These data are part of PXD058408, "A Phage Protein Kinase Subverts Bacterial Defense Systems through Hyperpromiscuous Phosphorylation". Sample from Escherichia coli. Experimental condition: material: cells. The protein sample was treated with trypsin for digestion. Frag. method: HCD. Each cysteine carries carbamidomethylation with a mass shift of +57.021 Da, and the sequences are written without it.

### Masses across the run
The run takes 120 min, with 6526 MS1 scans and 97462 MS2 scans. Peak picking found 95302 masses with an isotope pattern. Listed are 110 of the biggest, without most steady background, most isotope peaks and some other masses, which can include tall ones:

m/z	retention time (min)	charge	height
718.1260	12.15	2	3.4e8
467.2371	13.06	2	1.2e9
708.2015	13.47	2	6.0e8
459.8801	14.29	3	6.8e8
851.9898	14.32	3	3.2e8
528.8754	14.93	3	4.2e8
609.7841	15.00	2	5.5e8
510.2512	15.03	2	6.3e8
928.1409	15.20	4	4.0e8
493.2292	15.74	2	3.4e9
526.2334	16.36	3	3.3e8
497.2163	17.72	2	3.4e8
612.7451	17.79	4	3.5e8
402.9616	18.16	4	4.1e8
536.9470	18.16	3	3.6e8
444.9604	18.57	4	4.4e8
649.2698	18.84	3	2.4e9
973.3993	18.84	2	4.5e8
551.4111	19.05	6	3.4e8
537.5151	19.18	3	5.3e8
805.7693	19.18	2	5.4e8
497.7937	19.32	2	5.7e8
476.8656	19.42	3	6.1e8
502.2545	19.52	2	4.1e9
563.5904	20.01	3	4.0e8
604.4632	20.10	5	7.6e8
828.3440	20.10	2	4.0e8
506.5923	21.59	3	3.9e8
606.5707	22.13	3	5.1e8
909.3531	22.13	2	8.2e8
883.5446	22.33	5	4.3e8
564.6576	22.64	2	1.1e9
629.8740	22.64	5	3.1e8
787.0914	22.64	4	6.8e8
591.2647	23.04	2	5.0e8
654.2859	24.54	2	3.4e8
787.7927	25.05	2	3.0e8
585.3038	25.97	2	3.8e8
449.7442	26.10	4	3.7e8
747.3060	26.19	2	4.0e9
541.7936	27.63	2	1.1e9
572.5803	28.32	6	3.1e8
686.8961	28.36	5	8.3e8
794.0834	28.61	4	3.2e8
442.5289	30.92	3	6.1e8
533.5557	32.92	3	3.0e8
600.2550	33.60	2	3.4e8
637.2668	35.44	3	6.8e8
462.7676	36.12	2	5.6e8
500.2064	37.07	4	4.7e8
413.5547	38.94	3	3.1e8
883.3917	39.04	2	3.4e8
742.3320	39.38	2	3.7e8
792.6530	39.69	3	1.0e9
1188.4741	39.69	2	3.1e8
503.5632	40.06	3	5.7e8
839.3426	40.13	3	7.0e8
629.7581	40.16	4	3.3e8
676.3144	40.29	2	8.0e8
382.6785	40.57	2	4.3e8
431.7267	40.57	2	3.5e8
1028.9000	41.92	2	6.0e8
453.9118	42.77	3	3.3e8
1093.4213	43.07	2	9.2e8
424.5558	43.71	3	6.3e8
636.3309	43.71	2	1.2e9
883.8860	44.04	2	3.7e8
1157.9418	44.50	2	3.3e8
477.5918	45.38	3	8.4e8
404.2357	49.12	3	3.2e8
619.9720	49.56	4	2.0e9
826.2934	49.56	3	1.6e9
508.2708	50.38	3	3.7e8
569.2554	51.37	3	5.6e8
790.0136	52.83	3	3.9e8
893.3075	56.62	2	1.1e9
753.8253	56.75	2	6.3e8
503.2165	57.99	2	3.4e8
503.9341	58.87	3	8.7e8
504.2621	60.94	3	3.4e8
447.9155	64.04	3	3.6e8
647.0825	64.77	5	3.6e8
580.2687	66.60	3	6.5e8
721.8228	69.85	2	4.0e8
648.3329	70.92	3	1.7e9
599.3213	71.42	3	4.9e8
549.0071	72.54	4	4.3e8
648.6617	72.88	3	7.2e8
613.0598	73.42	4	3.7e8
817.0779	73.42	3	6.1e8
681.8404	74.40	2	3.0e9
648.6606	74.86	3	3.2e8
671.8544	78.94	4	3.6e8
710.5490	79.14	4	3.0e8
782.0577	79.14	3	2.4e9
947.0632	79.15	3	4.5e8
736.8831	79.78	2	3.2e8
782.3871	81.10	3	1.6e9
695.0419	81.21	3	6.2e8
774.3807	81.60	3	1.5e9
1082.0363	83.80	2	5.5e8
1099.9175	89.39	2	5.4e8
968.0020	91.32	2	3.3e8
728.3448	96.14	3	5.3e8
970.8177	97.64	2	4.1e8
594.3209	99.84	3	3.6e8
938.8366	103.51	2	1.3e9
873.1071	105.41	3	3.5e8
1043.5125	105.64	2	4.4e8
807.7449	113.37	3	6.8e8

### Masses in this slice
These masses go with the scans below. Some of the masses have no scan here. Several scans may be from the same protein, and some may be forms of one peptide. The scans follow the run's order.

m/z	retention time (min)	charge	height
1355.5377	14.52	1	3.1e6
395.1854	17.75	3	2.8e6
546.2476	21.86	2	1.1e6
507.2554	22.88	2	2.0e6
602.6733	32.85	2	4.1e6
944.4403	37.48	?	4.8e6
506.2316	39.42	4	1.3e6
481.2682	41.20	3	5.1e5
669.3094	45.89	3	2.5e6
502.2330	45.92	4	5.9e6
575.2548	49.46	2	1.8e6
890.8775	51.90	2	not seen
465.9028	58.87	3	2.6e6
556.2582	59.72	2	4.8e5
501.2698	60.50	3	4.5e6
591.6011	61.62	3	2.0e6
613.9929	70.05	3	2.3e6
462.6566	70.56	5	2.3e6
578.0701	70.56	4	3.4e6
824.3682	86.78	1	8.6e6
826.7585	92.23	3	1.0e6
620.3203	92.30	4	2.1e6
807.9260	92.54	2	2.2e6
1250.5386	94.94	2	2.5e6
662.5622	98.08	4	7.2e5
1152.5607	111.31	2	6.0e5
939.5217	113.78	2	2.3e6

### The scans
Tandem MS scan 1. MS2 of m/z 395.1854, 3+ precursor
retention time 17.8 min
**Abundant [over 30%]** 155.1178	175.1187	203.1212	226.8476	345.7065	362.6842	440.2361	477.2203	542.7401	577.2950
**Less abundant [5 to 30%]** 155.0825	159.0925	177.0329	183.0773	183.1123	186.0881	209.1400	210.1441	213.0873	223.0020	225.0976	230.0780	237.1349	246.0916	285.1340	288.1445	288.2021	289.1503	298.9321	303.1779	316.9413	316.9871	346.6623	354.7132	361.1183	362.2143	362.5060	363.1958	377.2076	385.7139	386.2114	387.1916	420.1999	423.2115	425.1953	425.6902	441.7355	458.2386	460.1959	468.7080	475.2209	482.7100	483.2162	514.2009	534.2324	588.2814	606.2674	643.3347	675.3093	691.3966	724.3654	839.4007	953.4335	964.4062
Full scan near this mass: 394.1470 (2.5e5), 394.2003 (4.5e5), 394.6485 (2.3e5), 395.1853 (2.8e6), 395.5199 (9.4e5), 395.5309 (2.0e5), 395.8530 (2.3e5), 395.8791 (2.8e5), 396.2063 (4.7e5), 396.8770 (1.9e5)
Fragment ions: y(1) at 175.12 | y(2) at 303.18 | y(3) at 440.24 | y(4) at 577.30 | y(4)++ at 289.15 | y(5) at 724.37 | y(5)++ at 362.68 | y(6)++ at 420.20 | y(7) at 953.43 | y(7)++ at 477.22 | y(8)++ at 542.74 | y(3)-NH3 at 423.21 | y(7)-NH3++ at 468.71 | y(8)-NH3++ at 534.23 | a(2) at 203.12 | internal ND at 230.08 | internal MN at 246.09 | internal FH at 285.13 | internal MND at 361.12 | internal NDFH at 514.20
Candidates, best first:
- VMNDFHHQR | 99%
Source protein: Transcription-repair-coupling factor (mfd, P30958)

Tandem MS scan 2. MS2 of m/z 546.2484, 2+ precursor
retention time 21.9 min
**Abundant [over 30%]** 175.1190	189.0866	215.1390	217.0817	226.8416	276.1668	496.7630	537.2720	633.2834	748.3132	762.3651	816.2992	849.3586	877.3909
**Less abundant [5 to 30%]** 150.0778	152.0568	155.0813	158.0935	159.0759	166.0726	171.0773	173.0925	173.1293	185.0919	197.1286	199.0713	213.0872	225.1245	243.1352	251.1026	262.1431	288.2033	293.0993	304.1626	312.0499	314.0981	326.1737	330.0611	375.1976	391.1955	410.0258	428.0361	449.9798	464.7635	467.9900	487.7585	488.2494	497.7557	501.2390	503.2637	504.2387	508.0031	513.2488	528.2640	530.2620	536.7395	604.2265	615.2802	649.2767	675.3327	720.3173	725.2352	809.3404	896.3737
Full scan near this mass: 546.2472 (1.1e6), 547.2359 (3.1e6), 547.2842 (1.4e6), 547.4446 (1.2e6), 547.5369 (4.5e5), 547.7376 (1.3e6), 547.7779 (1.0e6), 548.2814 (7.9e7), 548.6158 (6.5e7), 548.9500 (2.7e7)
Fragment ions: y(1) at 175.12 | y(3) at 391.20 | y(5) at 649.28 | y(6) at 720.32 | y(7) at 849.36 | b(2) at 243.14 | y(1)-NH3 at 158.09 | b(2)-H2O at 225.12 | a(2) at 215.14
Candidates, best first:
- ELEAEEESR | 35%
- EELAEEESR | 15%
These differ by one swap of neighbours.

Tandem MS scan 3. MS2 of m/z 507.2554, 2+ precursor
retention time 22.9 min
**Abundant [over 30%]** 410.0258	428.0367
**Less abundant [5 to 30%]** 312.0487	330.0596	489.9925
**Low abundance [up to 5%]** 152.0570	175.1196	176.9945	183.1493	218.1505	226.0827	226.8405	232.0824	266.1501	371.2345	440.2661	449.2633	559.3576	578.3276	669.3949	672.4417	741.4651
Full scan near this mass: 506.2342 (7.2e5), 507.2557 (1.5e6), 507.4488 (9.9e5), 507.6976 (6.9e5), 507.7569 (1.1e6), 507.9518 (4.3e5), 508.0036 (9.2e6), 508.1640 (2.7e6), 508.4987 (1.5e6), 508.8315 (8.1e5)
Fragment ions: y(1) at 175.12 | y(4)-H2O at 578.33
Candidates, best first:
- SSGWRHQR | 40%
Source protein: Flap endonuclease Xni (xni, Q8X6R9), if the peptide is right

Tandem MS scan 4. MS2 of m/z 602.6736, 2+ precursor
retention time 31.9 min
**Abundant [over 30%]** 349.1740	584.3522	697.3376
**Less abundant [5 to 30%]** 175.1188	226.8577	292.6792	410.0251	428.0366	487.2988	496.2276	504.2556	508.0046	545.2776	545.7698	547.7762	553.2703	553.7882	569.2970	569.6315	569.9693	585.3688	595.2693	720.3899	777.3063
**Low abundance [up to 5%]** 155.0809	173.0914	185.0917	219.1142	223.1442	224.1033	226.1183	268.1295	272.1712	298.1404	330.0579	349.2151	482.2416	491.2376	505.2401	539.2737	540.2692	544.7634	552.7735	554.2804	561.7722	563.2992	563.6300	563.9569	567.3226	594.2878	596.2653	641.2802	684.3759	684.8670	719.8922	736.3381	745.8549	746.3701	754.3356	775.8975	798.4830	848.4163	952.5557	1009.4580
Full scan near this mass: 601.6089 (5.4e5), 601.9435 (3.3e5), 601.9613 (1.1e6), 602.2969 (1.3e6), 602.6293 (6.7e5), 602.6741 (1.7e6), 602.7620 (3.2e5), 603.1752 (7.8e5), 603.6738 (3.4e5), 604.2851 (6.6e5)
Fragment ions: no ion series assigned
Candidates, best first: unidentified

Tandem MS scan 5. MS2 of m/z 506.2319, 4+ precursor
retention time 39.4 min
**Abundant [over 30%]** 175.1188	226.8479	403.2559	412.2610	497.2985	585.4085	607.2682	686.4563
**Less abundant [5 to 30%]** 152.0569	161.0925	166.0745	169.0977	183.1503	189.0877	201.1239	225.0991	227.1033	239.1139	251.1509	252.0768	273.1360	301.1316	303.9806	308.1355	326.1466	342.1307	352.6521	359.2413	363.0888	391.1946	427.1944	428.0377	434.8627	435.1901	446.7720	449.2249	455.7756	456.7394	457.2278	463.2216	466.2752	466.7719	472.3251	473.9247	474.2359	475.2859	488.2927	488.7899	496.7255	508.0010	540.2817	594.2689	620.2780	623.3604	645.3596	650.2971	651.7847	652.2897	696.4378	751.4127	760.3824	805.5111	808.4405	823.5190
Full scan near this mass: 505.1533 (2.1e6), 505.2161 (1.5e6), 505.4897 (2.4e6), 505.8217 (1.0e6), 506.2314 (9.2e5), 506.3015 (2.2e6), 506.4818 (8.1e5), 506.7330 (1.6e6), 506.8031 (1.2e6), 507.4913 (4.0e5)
Fragment ions: y(1) at 175.12 | y(3) at 391.19 | y(5) at 607.27 | b(2) at 301.13 | b(9)++ at 594.27 | b(10)++ at 651.78 | b(10)+++ at 434.86 | a(2) at 273.14 | b(10)++ M+1 at 652.29
Candidates, best first:
- HYM(ox)FHTKPEDLTDSER | 90%
Source protein: S-adenosylmethionine decarboxylase proenzyme (speD, P0A7F7)
Apparently also in the isolation window: TSHTLILAR (2+, m/z 506.30): b(2) at 189.09 | b(3) at 326.15 | y(3) at 359.24 | b(4) at 427.19 | y(4) at 472.33 | b(5) at 540.28 | y(5) at 585.41 | y(6) at 686.46 | y(7) at 823.52

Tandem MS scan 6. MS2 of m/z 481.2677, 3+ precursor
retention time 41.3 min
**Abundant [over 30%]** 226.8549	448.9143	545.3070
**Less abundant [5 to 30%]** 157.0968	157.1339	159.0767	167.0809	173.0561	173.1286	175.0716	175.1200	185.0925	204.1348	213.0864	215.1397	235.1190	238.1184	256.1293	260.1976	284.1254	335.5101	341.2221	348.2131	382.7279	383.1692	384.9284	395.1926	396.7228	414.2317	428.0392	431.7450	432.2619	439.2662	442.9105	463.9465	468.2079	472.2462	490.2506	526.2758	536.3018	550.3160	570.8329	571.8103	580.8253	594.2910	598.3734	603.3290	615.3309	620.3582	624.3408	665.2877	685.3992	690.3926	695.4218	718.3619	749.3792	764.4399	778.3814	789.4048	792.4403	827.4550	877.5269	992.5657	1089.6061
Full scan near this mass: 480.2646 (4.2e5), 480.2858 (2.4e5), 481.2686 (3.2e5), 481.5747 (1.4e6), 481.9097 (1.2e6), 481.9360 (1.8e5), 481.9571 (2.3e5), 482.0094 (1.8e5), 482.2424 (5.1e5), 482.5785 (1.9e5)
Fragment ions: y(6) at 690.39 | y(7) at 827.46 | y(7)++ at 414.23 | y(10)++ at 570.83 | y(11)++ at 620.36 | b(6) at 615.33 | b(10)++ at 526.28 | b(3)-H2O at 284.13 | b(8)-H2O++ at 431.75 | a(2) at 175.07
Candidates, best first:
- DSVTLVHKGNIMK | 90%
Source protein: Isocitrate dehydrogenase [NADP] (icd, P08200)

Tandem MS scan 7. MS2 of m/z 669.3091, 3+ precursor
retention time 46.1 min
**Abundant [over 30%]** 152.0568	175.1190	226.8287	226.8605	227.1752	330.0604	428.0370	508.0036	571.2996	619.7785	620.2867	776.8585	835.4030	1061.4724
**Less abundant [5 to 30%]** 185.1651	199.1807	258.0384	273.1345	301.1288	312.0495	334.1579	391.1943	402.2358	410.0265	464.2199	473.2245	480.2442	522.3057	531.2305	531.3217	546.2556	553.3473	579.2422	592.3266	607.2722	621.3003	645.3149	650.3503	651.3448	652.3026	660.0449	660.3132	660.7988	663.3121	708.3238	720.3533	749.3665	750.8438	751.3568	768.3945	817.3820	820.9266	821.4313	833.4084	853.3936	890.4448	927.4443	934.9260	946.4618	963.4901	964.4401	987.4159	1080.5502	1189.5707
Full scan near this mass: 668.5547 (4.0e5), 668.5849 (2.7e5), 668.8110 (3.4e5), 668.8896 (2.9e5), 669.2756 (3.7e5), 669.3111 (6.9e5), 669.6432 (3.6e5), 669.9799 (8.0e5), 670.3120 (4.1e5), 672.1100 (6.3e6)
Compared with scan 5, the neutral mass is about 15.99 Da lighter. Recurring here: scan 5's b(2), y(1), y(3) and y(5).
Fragment ions: y(1) at 175.12 | y(3) at 391.19 | y(5) at 607.27 | y(6) at 720.35 | y(9) at 1061.47 | y(10) at 1189.57 | y(14)++ at 853.39 | y(15)++ at 934.93 | b(2) at 301.13 | b(4) at 579.24 | b(7)++ at 473.22 | b(12)++ at 750.84 | y(7)-H2O at 817.38 | b(7)-H2O at 927.44 | b(7)-H2O++ at 464.22 | a(2) at 273.13 | precursor-H2O+++ at 663.31
Candidates, best first:
- HYMFHTKPEDLTDSER | 99%
Source protein: S-adenosylmethionine decarboxylase proenzyme (speD, P0A7F7)

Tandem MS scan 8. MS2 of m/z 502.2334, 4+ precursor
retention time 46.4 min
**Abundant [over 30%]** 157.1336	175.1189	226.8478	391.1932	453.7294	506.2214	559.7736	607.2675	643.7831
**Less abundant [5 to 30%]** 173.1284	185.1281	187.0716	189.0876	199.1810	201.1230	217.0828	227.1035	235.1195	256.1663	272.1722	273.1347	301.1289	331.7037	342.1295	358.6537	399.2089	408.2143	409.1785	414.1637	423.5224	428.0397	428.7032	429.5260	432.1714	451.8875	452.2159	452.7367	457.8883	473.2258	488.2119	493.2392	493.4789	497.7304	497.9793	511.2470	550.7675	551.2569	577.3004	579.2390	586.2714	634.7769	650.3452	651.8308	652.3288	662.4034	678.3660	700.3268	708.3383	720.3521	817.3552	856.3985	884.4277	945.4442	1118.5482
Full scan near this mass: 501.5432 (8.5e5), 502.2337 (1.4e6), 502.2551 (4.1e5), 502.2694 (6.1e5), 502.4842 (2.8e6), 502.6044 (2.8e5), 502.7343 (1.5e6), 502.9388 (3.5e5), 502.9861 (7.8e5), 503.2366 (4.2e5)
Same neutral mass as scan 7, in a different charge state and at about the same time. Shared peaks include that scan's b(2), b(4), b(7)++, y(1), y(3), y(5) and y(6).
Fragment ions: y(1) at 175.12 | y(3) at 391.19 | y(4) at 506.22 | y(5) at 607.27 | y(6) at 720.35 | b(2) at 301.13 | b(3) at 432.17 | b(4) at 579.24 | b(5)++ at 358.65 | b(6) at 817.36 | b(6)++ at 409.18 | b(7) at 945.44 | b(7)++ at 473.23 | b(9)++ at 586.27 | b(10)++ at 643.78 | b(10)+++ at 429.53 | b(11)++ at 700.33 | y(4)-H2O at 488.21 | b(3)-H2O at 414.16 | b(10)-H2O++ at 634.78 | a(2) at 273.13 | precursor-H2O++++ at 497.73 | precursor-NH3++++ at 497.98 | internal TD-CO at 189.09 | internal TD at 217.08 | internal PE at 227.10 | internal PED at 342.13
Candidates, best first:
- HYMFHTKPEDLTDSER | 99%
Source protein: S-adenosylmethionine decarboxylase proenzyme (speD, P0A7F7)

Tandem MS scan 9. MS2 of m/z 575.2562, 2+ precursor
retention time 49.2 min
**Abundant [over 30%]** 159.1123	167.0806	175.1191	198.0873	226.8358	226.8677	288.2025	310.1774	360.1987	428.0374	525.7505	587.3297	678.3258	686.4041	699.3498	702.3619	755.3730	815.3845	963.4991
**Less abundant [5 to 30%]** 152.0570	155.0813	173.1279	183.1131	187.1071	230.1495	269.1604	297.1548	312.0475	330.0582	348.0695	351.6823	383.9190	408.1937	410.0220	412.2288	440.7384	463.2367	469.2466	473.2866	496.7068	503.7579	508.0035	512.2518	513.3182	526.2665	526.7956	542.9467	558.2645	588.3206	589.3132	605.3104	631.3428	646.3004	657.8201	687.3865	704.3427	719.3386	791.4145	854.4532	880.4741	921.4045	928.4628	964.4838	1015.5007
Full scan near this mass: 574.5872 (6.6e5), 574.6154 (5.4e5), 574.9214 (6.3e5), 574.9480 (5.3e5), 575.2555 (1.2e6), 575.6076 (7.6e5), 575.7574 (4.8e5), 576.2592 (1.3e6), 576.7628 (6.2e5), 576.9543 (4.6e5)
Fragment ions: y(2) at 310.18 | y(6) at 755.37 | y(7) at 854.45 | y(8)-H3PO4++ at 469.25 | b(2)-H3PO4 at 198.09 | b(3)-H3PO4 at 297.15 | b(5)-H3PO4 at 512.25 | precursor-H3PO4++ at 526.27
Candidates, best first:
- NT(ph)VSQMVYK | 90%
Source protein: RNA-binding protein Hfq (hfq, P0A6X5)

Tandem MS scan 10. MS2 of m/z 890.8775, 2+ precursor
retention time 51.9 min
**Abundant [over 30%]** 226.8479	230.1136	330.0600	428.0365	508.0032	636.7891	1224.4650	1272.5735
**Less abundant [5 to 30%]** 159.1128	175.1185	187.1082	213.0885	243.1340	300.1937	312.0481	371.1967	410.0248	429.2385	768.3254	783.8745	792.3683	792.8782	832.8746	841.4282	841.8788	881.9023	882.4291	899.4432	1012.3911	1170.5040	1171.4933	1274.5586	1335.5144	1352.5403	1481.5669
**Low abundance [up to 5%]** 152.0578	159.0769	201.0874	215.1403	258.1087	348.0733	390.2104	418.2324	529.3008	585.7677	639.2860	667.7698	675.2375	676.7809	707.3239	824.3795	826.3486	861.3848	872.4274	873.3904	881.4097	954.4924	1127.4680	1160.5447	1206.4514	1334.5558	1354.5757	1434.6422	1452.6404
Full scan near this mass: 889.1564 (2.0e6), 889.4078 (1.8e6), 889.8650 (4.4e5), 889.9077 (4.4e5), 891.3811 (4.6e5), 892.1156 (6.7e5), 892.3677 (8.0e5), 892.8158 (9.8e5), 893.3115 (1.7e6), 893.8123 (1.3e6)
Fragment ions: y(5) at 639.29 | y(6) at 768.33 | y(8) at 1012.39 | y(10) at 1224.47 | y(11) at 1352.54 | y(11)++ at 676.78 | y(12) at 1481.57 | b(2) at 187.11 | b(3) at 300.19 | b(4) at 429.24 | y(10)-H2O at 1206.45 | y(11)-NH3 at 1335.51 | y(11)-H2O++ at 667.77 | b(8)-NH3 at 881.41 | b(13)-H2O at 1452.64 | a(2) at 159.11 | internal LEQ at 371.20
Candidates, best first:
- SVLEQPDEDEGRDEY | 99%
Source protein: Putative inorganic phosphate export protein YjbB (yjbB, Q8X5Z7)

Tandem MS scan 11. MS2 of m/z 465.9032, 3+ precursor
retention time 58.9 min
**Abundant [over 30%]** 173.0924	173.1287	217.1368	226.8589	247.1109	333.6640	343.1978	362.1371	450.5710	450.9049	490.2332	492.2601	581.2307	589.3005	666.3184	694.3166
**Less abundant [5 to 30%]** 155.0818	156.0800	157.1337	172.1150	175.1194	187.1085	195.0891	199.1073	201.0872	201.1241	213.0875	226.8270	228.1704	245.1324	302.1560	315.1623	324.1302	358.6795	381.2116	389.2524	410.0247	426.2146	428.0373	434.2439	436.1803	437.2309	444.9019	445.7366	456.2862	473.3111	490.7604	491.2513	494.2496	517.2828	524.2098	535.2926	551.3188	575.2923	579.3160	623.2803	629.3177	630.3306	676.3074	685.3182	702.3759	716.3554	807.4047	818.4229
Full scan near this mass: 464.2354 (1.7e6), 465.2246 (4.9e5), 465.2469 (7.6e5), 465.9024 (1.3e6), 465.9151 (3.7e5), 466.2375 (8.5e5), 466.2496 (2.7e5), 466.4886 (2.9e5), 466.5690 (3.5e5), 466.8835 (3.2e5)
Fragment ions: y(2) at 247.11 | y(3) at 362.14 | y(4) at 490.23 | y(5) at 589.30 | b(2) at 201.09 | b(5) at 524.21 | b(6) at 581.23 | b(7) at 694.32 | b(8) at 807.40 | b(11)++ at 575.29 | y(9)-H2O++ at 492.26 | b(7)-H2O at 676.31 | a(2) at 173.09 | a(7) at 666.32 | internal EGH at 324.13 | internal VKD at 343.20
Candidates, best first:
- AEGHEGLIVKDPM | 99%

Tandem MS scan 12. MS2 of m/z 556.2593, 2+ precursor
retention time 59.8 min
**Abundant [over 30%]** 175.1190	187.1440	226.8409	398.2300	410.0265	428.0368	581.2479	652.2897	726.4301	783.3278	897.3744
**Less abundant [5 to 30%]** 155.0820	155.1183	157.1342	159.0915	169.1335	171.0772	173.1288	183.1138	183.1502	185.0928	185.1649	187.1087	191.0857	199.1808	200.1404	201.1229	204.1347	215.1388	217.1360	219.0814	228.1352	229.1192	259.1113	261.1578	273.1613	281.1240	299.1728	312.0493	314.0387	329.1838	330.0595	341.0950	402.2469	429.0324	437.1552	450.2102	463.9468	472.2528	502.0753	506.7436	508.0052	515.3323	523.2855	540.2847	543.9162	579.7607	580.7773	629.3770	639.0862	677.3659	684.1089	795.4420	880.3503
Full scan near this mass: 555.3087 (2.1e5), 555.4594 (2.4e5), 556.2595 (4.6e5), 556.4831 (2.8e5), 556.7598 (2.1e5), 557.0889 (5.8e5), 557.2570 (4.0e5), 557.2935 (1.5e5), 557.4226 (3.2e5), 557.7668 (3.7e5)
Fragment ions: y(1) at 175.12 | y(4) at 450.21 | y(5) at 581.25 | y(6) at 652.29 | y(7) at 783.33 | y(8) at 897.37 | b(2) at 215.14 | b(3) at 329.18 | y(8)-NH3 at 880.35 | a(2) at 187.14
Candidates, best first:
- TLNMAMSGMR | 99%
Source protein: Transcription-repair-coupling factor (mfd, P30958)

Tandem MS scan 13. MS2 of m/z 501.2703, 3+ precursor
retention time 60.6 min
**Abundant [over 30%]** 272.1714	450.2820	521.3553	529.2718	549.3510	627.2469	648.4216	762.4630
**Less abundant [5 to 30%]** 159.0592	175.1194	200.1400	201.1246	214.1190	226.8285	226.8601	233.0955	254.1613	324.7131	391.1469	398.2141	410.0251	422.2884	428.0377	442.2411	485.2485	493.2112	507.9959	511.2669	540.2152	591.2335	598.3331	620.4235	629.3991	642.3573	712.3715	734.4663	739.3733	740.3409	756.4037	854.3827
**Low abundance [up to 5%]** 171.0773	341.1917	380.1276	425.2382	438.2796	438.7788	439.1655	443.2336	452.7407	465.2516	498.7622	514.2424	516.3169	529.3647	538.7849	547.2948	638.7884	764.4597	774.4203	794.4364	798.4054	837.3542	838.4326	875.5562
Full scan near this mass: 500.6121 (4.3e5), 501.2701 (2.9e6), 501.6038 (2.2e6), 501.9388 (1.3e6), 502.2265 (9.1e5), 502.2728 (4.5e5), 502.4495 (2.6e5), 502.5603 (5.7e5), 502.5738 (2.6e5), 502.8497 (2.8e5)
Fragment ions: no ion series assigned
Candidates, best first: unknown

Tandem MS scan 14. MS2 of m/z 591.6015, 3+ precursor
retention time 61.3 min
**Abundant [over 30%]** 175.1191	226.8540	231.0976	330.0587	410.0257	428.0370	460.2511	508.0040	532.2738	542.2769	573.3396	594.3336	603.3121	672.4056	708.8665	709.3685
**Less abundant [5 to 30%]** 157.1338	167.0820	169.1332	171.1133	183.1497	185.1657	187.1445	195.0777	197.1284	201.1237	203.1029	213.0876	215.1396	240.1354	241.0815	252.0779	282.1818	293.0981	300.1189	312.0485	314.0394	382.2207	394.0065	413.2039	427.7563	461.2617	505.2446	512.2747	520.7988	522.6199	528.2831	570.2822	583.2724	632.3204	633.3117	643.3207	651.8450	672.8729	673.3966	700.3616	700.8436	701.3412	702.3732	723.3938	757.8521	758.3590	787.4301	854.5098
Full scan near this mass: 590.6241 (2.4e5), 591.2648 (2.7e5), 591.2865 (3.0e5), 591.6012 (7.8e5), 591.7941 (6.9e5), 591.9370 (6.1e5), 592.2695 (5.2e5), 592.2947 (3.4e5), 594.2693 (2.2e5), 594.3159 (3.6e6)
Fragment ions: y(5) at 532.27 | y(6) at 603.31 | y(7) at 702.37 | y(11)++ at 643.32 | y(12)++ at 700.84 | y(13)++ at 757.85 | y(10)-H3PO4++ at 520.80 | y(11)-H3PO4++ at 594.33 | y(12)-H3PO4++ at 651.85 | y(13)-H3PO4++ at 708.87 | b(2)-H2O at 241.08 | a(2) at 231.10 | y(12)++ M+1 at 701.34 | y(13)-H3PO4++ M+1 at 709.37 | y(13)++ M+1 at 758.36
Candidates, best first:
- EENDFRIS(ph)VAGAQEK | 98%
Source protein: Serine/threonine-protein kinase toxin HipA (hipA, P23874)

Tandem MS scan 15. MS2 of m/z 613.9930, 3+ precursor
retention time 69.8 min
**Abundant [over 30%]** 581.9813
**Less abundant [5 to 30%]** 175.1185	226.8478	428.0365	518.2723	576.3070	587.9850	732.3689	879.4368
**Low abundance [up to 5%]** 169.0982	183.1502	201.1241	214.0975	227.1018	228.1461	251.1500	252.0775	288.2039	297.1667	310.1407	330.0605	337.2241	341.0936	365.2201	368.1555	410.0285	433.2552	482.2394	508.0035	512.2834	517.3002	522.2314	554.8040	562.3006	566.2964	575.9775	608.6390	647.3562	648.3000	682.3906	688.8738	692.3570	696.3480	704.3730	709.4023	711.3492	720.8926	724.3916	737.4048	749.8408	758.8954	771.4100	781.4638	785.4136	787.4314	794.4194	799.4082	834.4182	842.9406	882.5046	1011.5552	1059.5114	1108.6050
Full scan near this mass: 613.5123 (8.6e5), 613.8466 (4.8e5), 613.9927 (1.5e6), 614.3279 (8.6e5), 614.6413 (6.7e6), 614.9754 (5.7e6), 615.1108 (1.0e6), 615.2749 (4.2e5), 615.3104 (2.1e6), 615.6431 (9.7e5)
Fragment ions: y(4) at 512.28 | y(6) at 682.39 | y(7) at 781.46 | y(8) at 882.50 | y(9) at 1011.56 | y(10) at 1108.61 | y(10)++ at 554.80 | b(3) at 368.16 | b(5) at 522.23 | b(7) at 732.37 | b(10) at 1059.51 | y(5)-NH3 at 566.30 | a(7) at 704.37
Candidates, best first:
- TEHPGPLPETVVAHLDK | 90%
Source protein: S-adenosylmethionine decarboxylase proenzyme (speD, P0A7F7)

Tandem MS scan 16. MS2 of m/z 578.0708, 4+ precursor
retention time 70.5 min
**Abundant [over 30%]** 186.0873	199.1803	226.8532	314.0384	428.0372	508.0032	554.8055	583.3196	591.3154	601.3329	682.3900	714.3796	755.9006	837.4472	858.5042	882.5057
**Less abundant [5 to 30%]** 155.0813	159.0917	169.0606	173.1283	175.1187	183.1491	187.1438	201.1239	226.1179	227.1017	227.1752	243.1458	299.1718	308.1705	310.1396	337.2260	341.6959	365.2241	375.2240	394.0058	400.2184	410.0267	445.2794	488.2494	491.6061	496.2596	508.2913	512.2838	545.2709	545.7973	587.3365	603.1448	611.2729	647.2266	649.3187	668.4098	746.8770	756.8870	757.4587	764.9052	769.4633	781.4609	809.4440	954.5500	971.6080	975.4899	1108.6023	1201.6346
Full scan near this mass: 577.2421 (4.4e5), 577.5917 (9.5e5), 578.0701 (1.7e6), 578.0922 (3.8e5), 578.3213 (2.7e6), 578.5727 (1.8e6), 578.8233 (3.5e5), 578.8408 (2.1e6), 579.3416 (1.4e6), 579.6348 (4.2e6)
Against scan 15, the neutral mass is about 469.30 Da heavier. Shared peaks include that scan's y(4), y(6), y(7), y(8), y(10) and y(10)++. Moved by the same mass: that scan's b(3) to 837.45 (b(7) here).
Fragment ions: y(3) at 375.22 | y(4) at 512.28 | y(5) at 583.32 | y(6) at 682.39 | y(6)++ at 341.70 | y(7) at 781.46 | y(8) at 882.51 | y(10) at 1108.60 | y(10)++ at 554.81 | y(14)+++ at 491.61 | b(2) at 227.18 | b(7) at 837.45 | b(9)++ at 496.26 | b(11)++ at 601.33 | b(13)++ at 714.38 | b(14)++ at 764.91 | y(10)-H2O++ at 545.80 | b(14)-H2O++ at 755.90 | a(2) at 199.18 | internal PG at 155.08 | internal TV-CO at 173.13 | internal TV at 201.12 | internal PE at 227.10 | internal VAH at 308.17 | internal PGPLPE at 591.32
Candidates, best first:
- LIDKTEHPGPLPETVVAHLDK | 99%
Source protein: S-adenosylmethionine decarboxylase proenzyme (speD, P0A7F7)
Apparently also in the isolation window: ANLTAQINKLA (2+, m/z 578.84): b(2) at 186.09 | b(3) at 299.17 | b(4) at 400.22 | y(4) at 445.28 | y(7) at 757.46 | y(8) at 858.50

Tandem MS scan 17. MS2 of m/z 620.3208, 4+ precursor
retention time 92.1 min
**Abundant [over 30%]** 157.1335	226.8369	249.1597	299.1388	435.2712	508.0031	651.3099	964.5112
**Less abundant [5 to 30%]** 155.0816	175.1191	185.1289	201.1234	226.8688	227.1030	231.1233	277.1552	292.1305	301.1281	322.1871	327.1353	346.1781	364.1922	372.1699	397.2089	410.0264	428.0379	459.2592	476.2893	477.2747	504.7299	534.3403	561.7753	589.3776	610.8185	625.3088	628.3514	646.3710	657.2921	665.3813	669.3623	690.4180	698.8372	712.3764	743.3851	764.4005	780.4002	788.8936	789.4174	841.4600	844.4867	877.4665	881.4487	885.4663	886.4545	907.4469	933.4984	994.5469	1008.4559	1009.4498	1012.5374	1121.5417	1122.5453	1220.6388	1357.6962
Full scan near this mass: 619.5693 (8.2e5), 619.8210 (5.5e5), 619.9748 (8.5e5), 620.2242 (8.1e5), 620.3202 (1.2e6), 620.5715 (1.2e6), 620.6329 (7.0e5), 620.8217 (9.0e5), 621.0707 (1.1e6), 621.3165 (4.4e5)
Fragment ions: y(1) at 175.12 | y(2) at 322.19 | y(3) at 435.27 | y(4) at 534.34 | y(5) at 665.38 | y(6) at 780.40 | y(7) at 881.45 | y(8) at 994.55 | y(10) at 1220.64 | y(10)++ at 610.82 | y(11) at 1357.70 | y(12)++ at 743.39 | y(14)++ at 841.46 | y(16)++ at 933.50 | y(18)++ at 1012.54 | b(2) at 327.14 | b(10) at 1121.54 | b(16)++ at 907.45 | a(2) at 299.14 | internal PSPVKH at 646.37
Candidates, best first:
- YYQGTPSPVKHPELTDMVIFR | 99%
Source protein: Isocitrate dehydrogenase [NADP] (icd, P08200)

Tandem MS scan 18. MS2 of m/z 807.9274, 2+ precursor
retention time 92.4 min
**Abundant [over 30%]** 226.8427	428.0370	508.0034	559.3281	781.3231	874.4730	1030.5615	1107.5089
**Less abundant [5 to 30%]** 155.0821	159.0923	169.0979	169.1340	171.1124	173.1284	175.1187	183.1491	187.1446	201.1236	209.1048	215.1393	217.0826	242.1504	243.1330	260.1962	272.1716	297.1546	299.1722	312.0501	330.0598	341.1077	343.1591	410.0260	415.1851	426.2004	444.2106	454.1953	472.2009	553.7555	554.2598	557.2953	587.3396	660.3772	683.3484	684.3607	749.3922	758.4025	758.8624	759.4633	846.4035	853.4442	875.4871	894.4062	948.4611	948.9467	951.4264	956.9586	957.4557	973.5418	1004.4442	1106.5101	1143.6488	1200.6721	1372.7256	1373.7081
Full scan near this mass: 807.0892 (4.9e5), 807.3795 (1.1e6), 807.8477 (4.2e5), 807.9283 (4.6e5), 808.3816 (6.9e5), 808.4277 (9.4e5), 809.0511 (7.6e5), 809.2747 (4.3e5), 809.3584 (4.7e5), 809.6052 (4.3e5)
Fragment ions: y(2) at 260.20 | y(5) at 559.33 | y(6) at 660.38 | y(8) at 874.47 | y(9) at 973.54 | y(10) at 1030.56 | y(11) at 1143.65 | y(12) at 1200.67 | y(14) at 1372.73 | b(2) at 243.13 | b(4) at 415.19 | b(5) at 472.20 | b(5)-H2O at 454.20 | a(2) at 215.14 | a(5) at 444.21
Candidates, best first:
- IEGDGIGVDVTPAMLK | 99%
Source protein: Isocitrate dehydrogenase [NADP] (icd, P08200)

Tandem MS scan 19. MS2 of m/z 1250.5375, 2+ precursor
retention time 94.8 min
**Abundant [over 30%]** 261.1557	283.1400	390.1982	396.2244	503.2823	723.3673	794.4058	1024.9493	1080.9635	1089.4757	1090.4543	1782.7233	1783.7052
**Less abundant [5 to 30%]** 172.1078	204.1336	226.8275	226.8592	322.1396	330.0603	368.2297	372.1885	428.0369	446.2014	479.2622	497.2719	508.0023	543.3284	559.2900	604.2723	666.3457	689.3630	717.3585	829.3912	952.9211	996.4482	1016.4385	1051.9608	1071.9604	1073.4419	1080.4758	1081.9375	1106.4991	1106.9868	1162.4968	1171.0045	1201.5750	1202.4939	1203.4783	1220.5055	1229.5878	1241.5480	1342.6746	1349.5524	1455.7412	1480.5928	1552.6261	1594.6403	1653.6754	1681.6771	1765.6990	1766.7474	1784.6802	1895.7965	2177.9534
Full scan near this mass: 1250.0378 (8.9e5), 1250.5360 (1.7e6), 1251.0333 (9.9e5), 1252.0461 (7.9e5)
Fragment ions: no ion series assigned
Candidates, best first: not identified

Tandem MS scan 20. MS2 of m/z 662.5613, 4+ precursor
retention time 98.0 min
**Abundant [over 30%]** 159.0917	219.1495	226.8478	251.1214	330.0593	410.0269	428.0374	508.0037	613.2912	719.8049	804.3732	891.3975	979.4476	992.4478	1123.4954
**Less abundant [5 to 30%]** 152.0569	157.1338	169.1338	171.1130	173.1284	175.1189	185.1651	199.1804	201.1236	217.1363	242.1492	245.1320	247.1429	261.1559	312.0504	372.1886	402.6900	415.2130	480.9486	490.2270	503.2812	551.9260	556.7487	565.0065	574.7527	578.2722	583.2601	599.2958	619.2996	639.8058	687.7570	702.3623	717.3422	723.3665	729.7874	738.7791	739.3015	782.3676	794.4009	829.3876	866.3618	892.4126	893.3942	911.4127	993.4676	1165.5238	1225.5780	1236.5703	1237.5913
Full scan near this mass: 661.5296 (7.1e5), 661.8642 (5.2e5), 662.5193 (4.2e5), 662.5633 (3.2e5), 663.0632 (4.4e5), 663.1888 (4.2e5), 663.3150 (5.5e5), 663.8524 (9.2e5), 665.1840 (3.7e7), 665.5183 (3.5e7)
Fragment ions: y(3) at 415.21 | y(4) at 578.27 | y(6) at 804.37 | y(6)++ at 402.69 | y(7) at 891.40 | y(8) at 992.45 | y(9) at 1123.50 | y(10) at 1236.57 | b(2) at 247.14 | b(11)++ at 556.75 | b(12) at 1225.58 | b(12)++ at 613.29 | a(2) at 219.15 | immonium W at 159.09
Candidates, best first:
- FVGPGHSQGMNLWLMTSPEYHMK | 90%
Source protein: Elongation factor P--(R)-beta-lysine ligase (epmA, P0A8N9)

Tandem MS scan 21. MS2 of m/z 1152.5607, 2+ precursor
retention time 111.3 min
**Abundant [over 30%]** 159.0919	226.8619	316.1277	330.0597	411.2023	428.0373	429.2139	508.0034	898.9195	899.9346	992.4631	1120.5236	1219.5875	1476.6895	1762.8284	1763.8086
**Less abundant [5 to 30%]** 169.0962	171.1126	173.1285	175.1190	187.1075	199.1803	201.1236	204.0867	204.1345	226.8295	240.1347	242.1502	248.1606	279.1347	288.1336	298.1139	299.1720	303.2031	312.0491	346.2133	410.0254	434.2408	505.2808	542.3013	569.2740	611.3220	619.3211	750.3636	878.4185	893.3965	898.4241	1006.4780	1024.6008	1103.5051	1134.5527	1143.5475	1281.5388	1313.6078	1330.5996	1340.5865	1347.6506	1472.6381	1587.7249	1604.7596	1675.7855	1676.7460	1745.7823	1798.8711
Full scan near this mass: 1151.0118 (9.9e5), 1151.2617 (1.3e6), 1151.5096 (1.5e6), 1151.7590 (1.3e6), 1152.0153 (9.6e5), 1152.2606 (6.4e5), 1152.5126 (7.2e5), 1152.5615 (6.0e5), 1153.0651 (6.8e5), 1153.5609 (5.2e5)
Fragment ions: y(2) at 248.16 | y(3) at 434.24 | y(4) at 505.28 | y(5) at 619.32 | y(6) at 750.36 | y(7) at 878.42 | y(8) at 992.46 | y(9) at 1120.52 | y(10) at 1219.59 | y(11) at 1347.65 | y(12) at 1476.69 | y(13) at 1604.76 | y(14) at 1675.79 | y(15) at 1762.83 | b(2) at 316.13 | b(3) at 429.21 | b(4) at 542.30 | y(9)-NH3 at 1103.51 | y(13)-NH3 at 1587.72 | y(15)-NH3 at 1745.78 | b(2)-H2O at 298.11 | b(3)-H2O at 411.20 | b(5)-H2O at 611.32 | a(2) at 288.13 | precursor-H2O++ at 1143.55 | internal IS-CO at 173.13 | internal IS at 201.12 | immonium W at 159.09
Candidates, best first:
- EWLISAQEQVQNQMNAWTK | 99%

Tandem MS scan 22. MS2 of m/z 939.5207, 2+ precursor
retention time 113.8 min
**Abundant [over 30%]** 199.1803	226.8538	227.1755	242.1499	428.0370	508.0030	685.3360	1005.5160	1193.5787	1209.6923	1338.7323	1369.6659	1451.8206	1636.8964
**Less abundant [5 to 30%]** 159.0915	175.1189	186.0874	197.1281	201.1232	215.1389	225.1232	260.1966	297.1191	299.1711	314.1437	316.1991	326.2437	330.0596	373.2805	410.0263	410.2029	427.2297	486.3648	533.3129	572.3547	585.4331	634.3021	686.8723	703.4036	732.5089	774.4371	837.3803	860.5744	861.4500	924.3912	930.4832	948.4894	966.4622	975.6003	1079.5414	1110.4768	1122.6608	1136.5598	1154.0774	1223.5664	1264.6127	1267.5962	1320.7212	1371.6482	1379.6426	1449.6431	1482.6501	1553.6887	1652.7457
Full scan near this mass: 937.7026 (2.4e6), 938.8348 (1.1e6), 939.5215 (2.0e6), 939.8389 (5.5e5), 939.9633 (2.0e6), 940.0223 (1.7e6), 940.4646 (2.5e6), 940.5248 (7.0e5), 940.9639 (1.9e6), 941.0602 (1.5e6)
Fragment ions: y(2) at 260.20 | y(3) at 373.28 | y(4) at 486.36 | y(5) at 585.43 | y(6) at 732.51 | y(7) at 860.57 | y(8) at 975.60 | y(9) at 1122.66 | y(10) at 1209.69 | y(11) at 1338.73 | y(12) at 1451.82 | y(14) at 1636.90 | b(2) at 242.15 | b(3) at 299.17 | b(4) at 427.23 | y(11)-H2O at 1320.72 | b(2)-NH3 at 225.12 | b(4)-NH3 at 410.20 | internal QGQ at 314.14 | internal VIL at 326.24
Candidates, best first:
- LQGQIESFDQFVILLK | 99%
Source protein: RNA-binding protein Hfq (hfq, P0A6X5)

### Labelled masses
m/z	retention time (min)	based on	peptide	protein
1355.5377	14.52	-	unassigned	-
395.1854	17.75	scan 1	VMNDFHHQR	mfd
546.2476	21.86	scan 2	ELEAEEESR (only a guess)	-
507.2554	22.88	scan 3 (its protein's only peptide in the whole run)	SSGWRHQR (only a guess)	xni, if the peptide is right (rests on one peptide)
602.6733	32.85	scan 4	unassigned	-
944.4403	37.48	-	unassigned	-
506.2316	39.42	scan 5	HYM(ox)FHTKPEDLTDSER	speD
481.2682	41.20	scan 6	DSVTLVHKGNIMK	icd
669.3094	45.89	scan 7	HYMFHTKPEDLTDSER	speD
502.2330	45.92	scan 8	HYMFHTKPEDLTDSER	speD
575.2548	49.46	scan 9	NT(ph)VSQMVYK	hfq
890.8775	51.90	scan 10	SVLEQPDEDEGRDEY	yjbB
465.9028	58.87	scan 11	AEGHEGLIVKDPM	-
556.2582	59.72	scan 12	TLNMAMSGMR	mfd
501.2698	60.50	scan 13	unassigned	-
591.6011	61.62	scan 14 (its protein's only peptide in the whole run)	EENDFRIS(ph)VAGAQEK	hipA (rests on one peptide)
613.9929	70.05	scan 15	TEHPGPLPETVVAHLDK	speD
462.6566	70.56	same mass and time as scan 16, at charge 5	LIDKTEHPGPLPETVVAHLDK	speD
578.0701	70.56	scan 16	LIDKTEHPGPLPETVVAHLDK	speD
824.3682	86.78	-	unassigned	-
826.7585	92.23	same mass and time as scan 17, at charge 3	YYQGTPSPVKHPELTDMVIFR	icd
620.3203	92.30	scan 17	YYQGTPSPVKHPELTDMVIFR	icd
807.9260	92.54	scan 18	IEGDGIGVDVTPAMLK	icd
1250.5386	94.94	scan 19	unassigned	-
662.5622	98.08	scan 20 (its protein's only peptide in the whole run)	FVGPGHSQGMNLWLMTSPEYHMK	epmA (rests on one peptide)
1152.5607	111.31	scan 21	EWLISAQEQVQNQMNAWTK	-
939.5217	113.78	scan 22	LQGQIESFDQFVILLK	hfq

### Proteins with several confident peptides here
- Scans 1 and 12: 2 peptides of Transcription-repair-coupling factor (mfd, P30958). These scans cover residues 762-771 and 853-861 of its 1148 residues.
- Scans 5, 7, 8, 15 and 16: 3 peptides of S-adenosylmethionine decarboxylase proenzyme (speD, P0A7F7). These scans cover residues 91-111 and 226-241 of its 264 residues.
- Scans 6, 17 and 18: 3 peptides of Isocitrate dehydrogenase [NADP] (icd, P08200). These scans cover residues 32-47, 133-153 and 223-235 of its 416 residues.
- Scans 9 and 22: 2 peptides of RNA-binding protein Hfq (hfq, P0A6X5). These scans cover residues 32-56 of its 102 residues.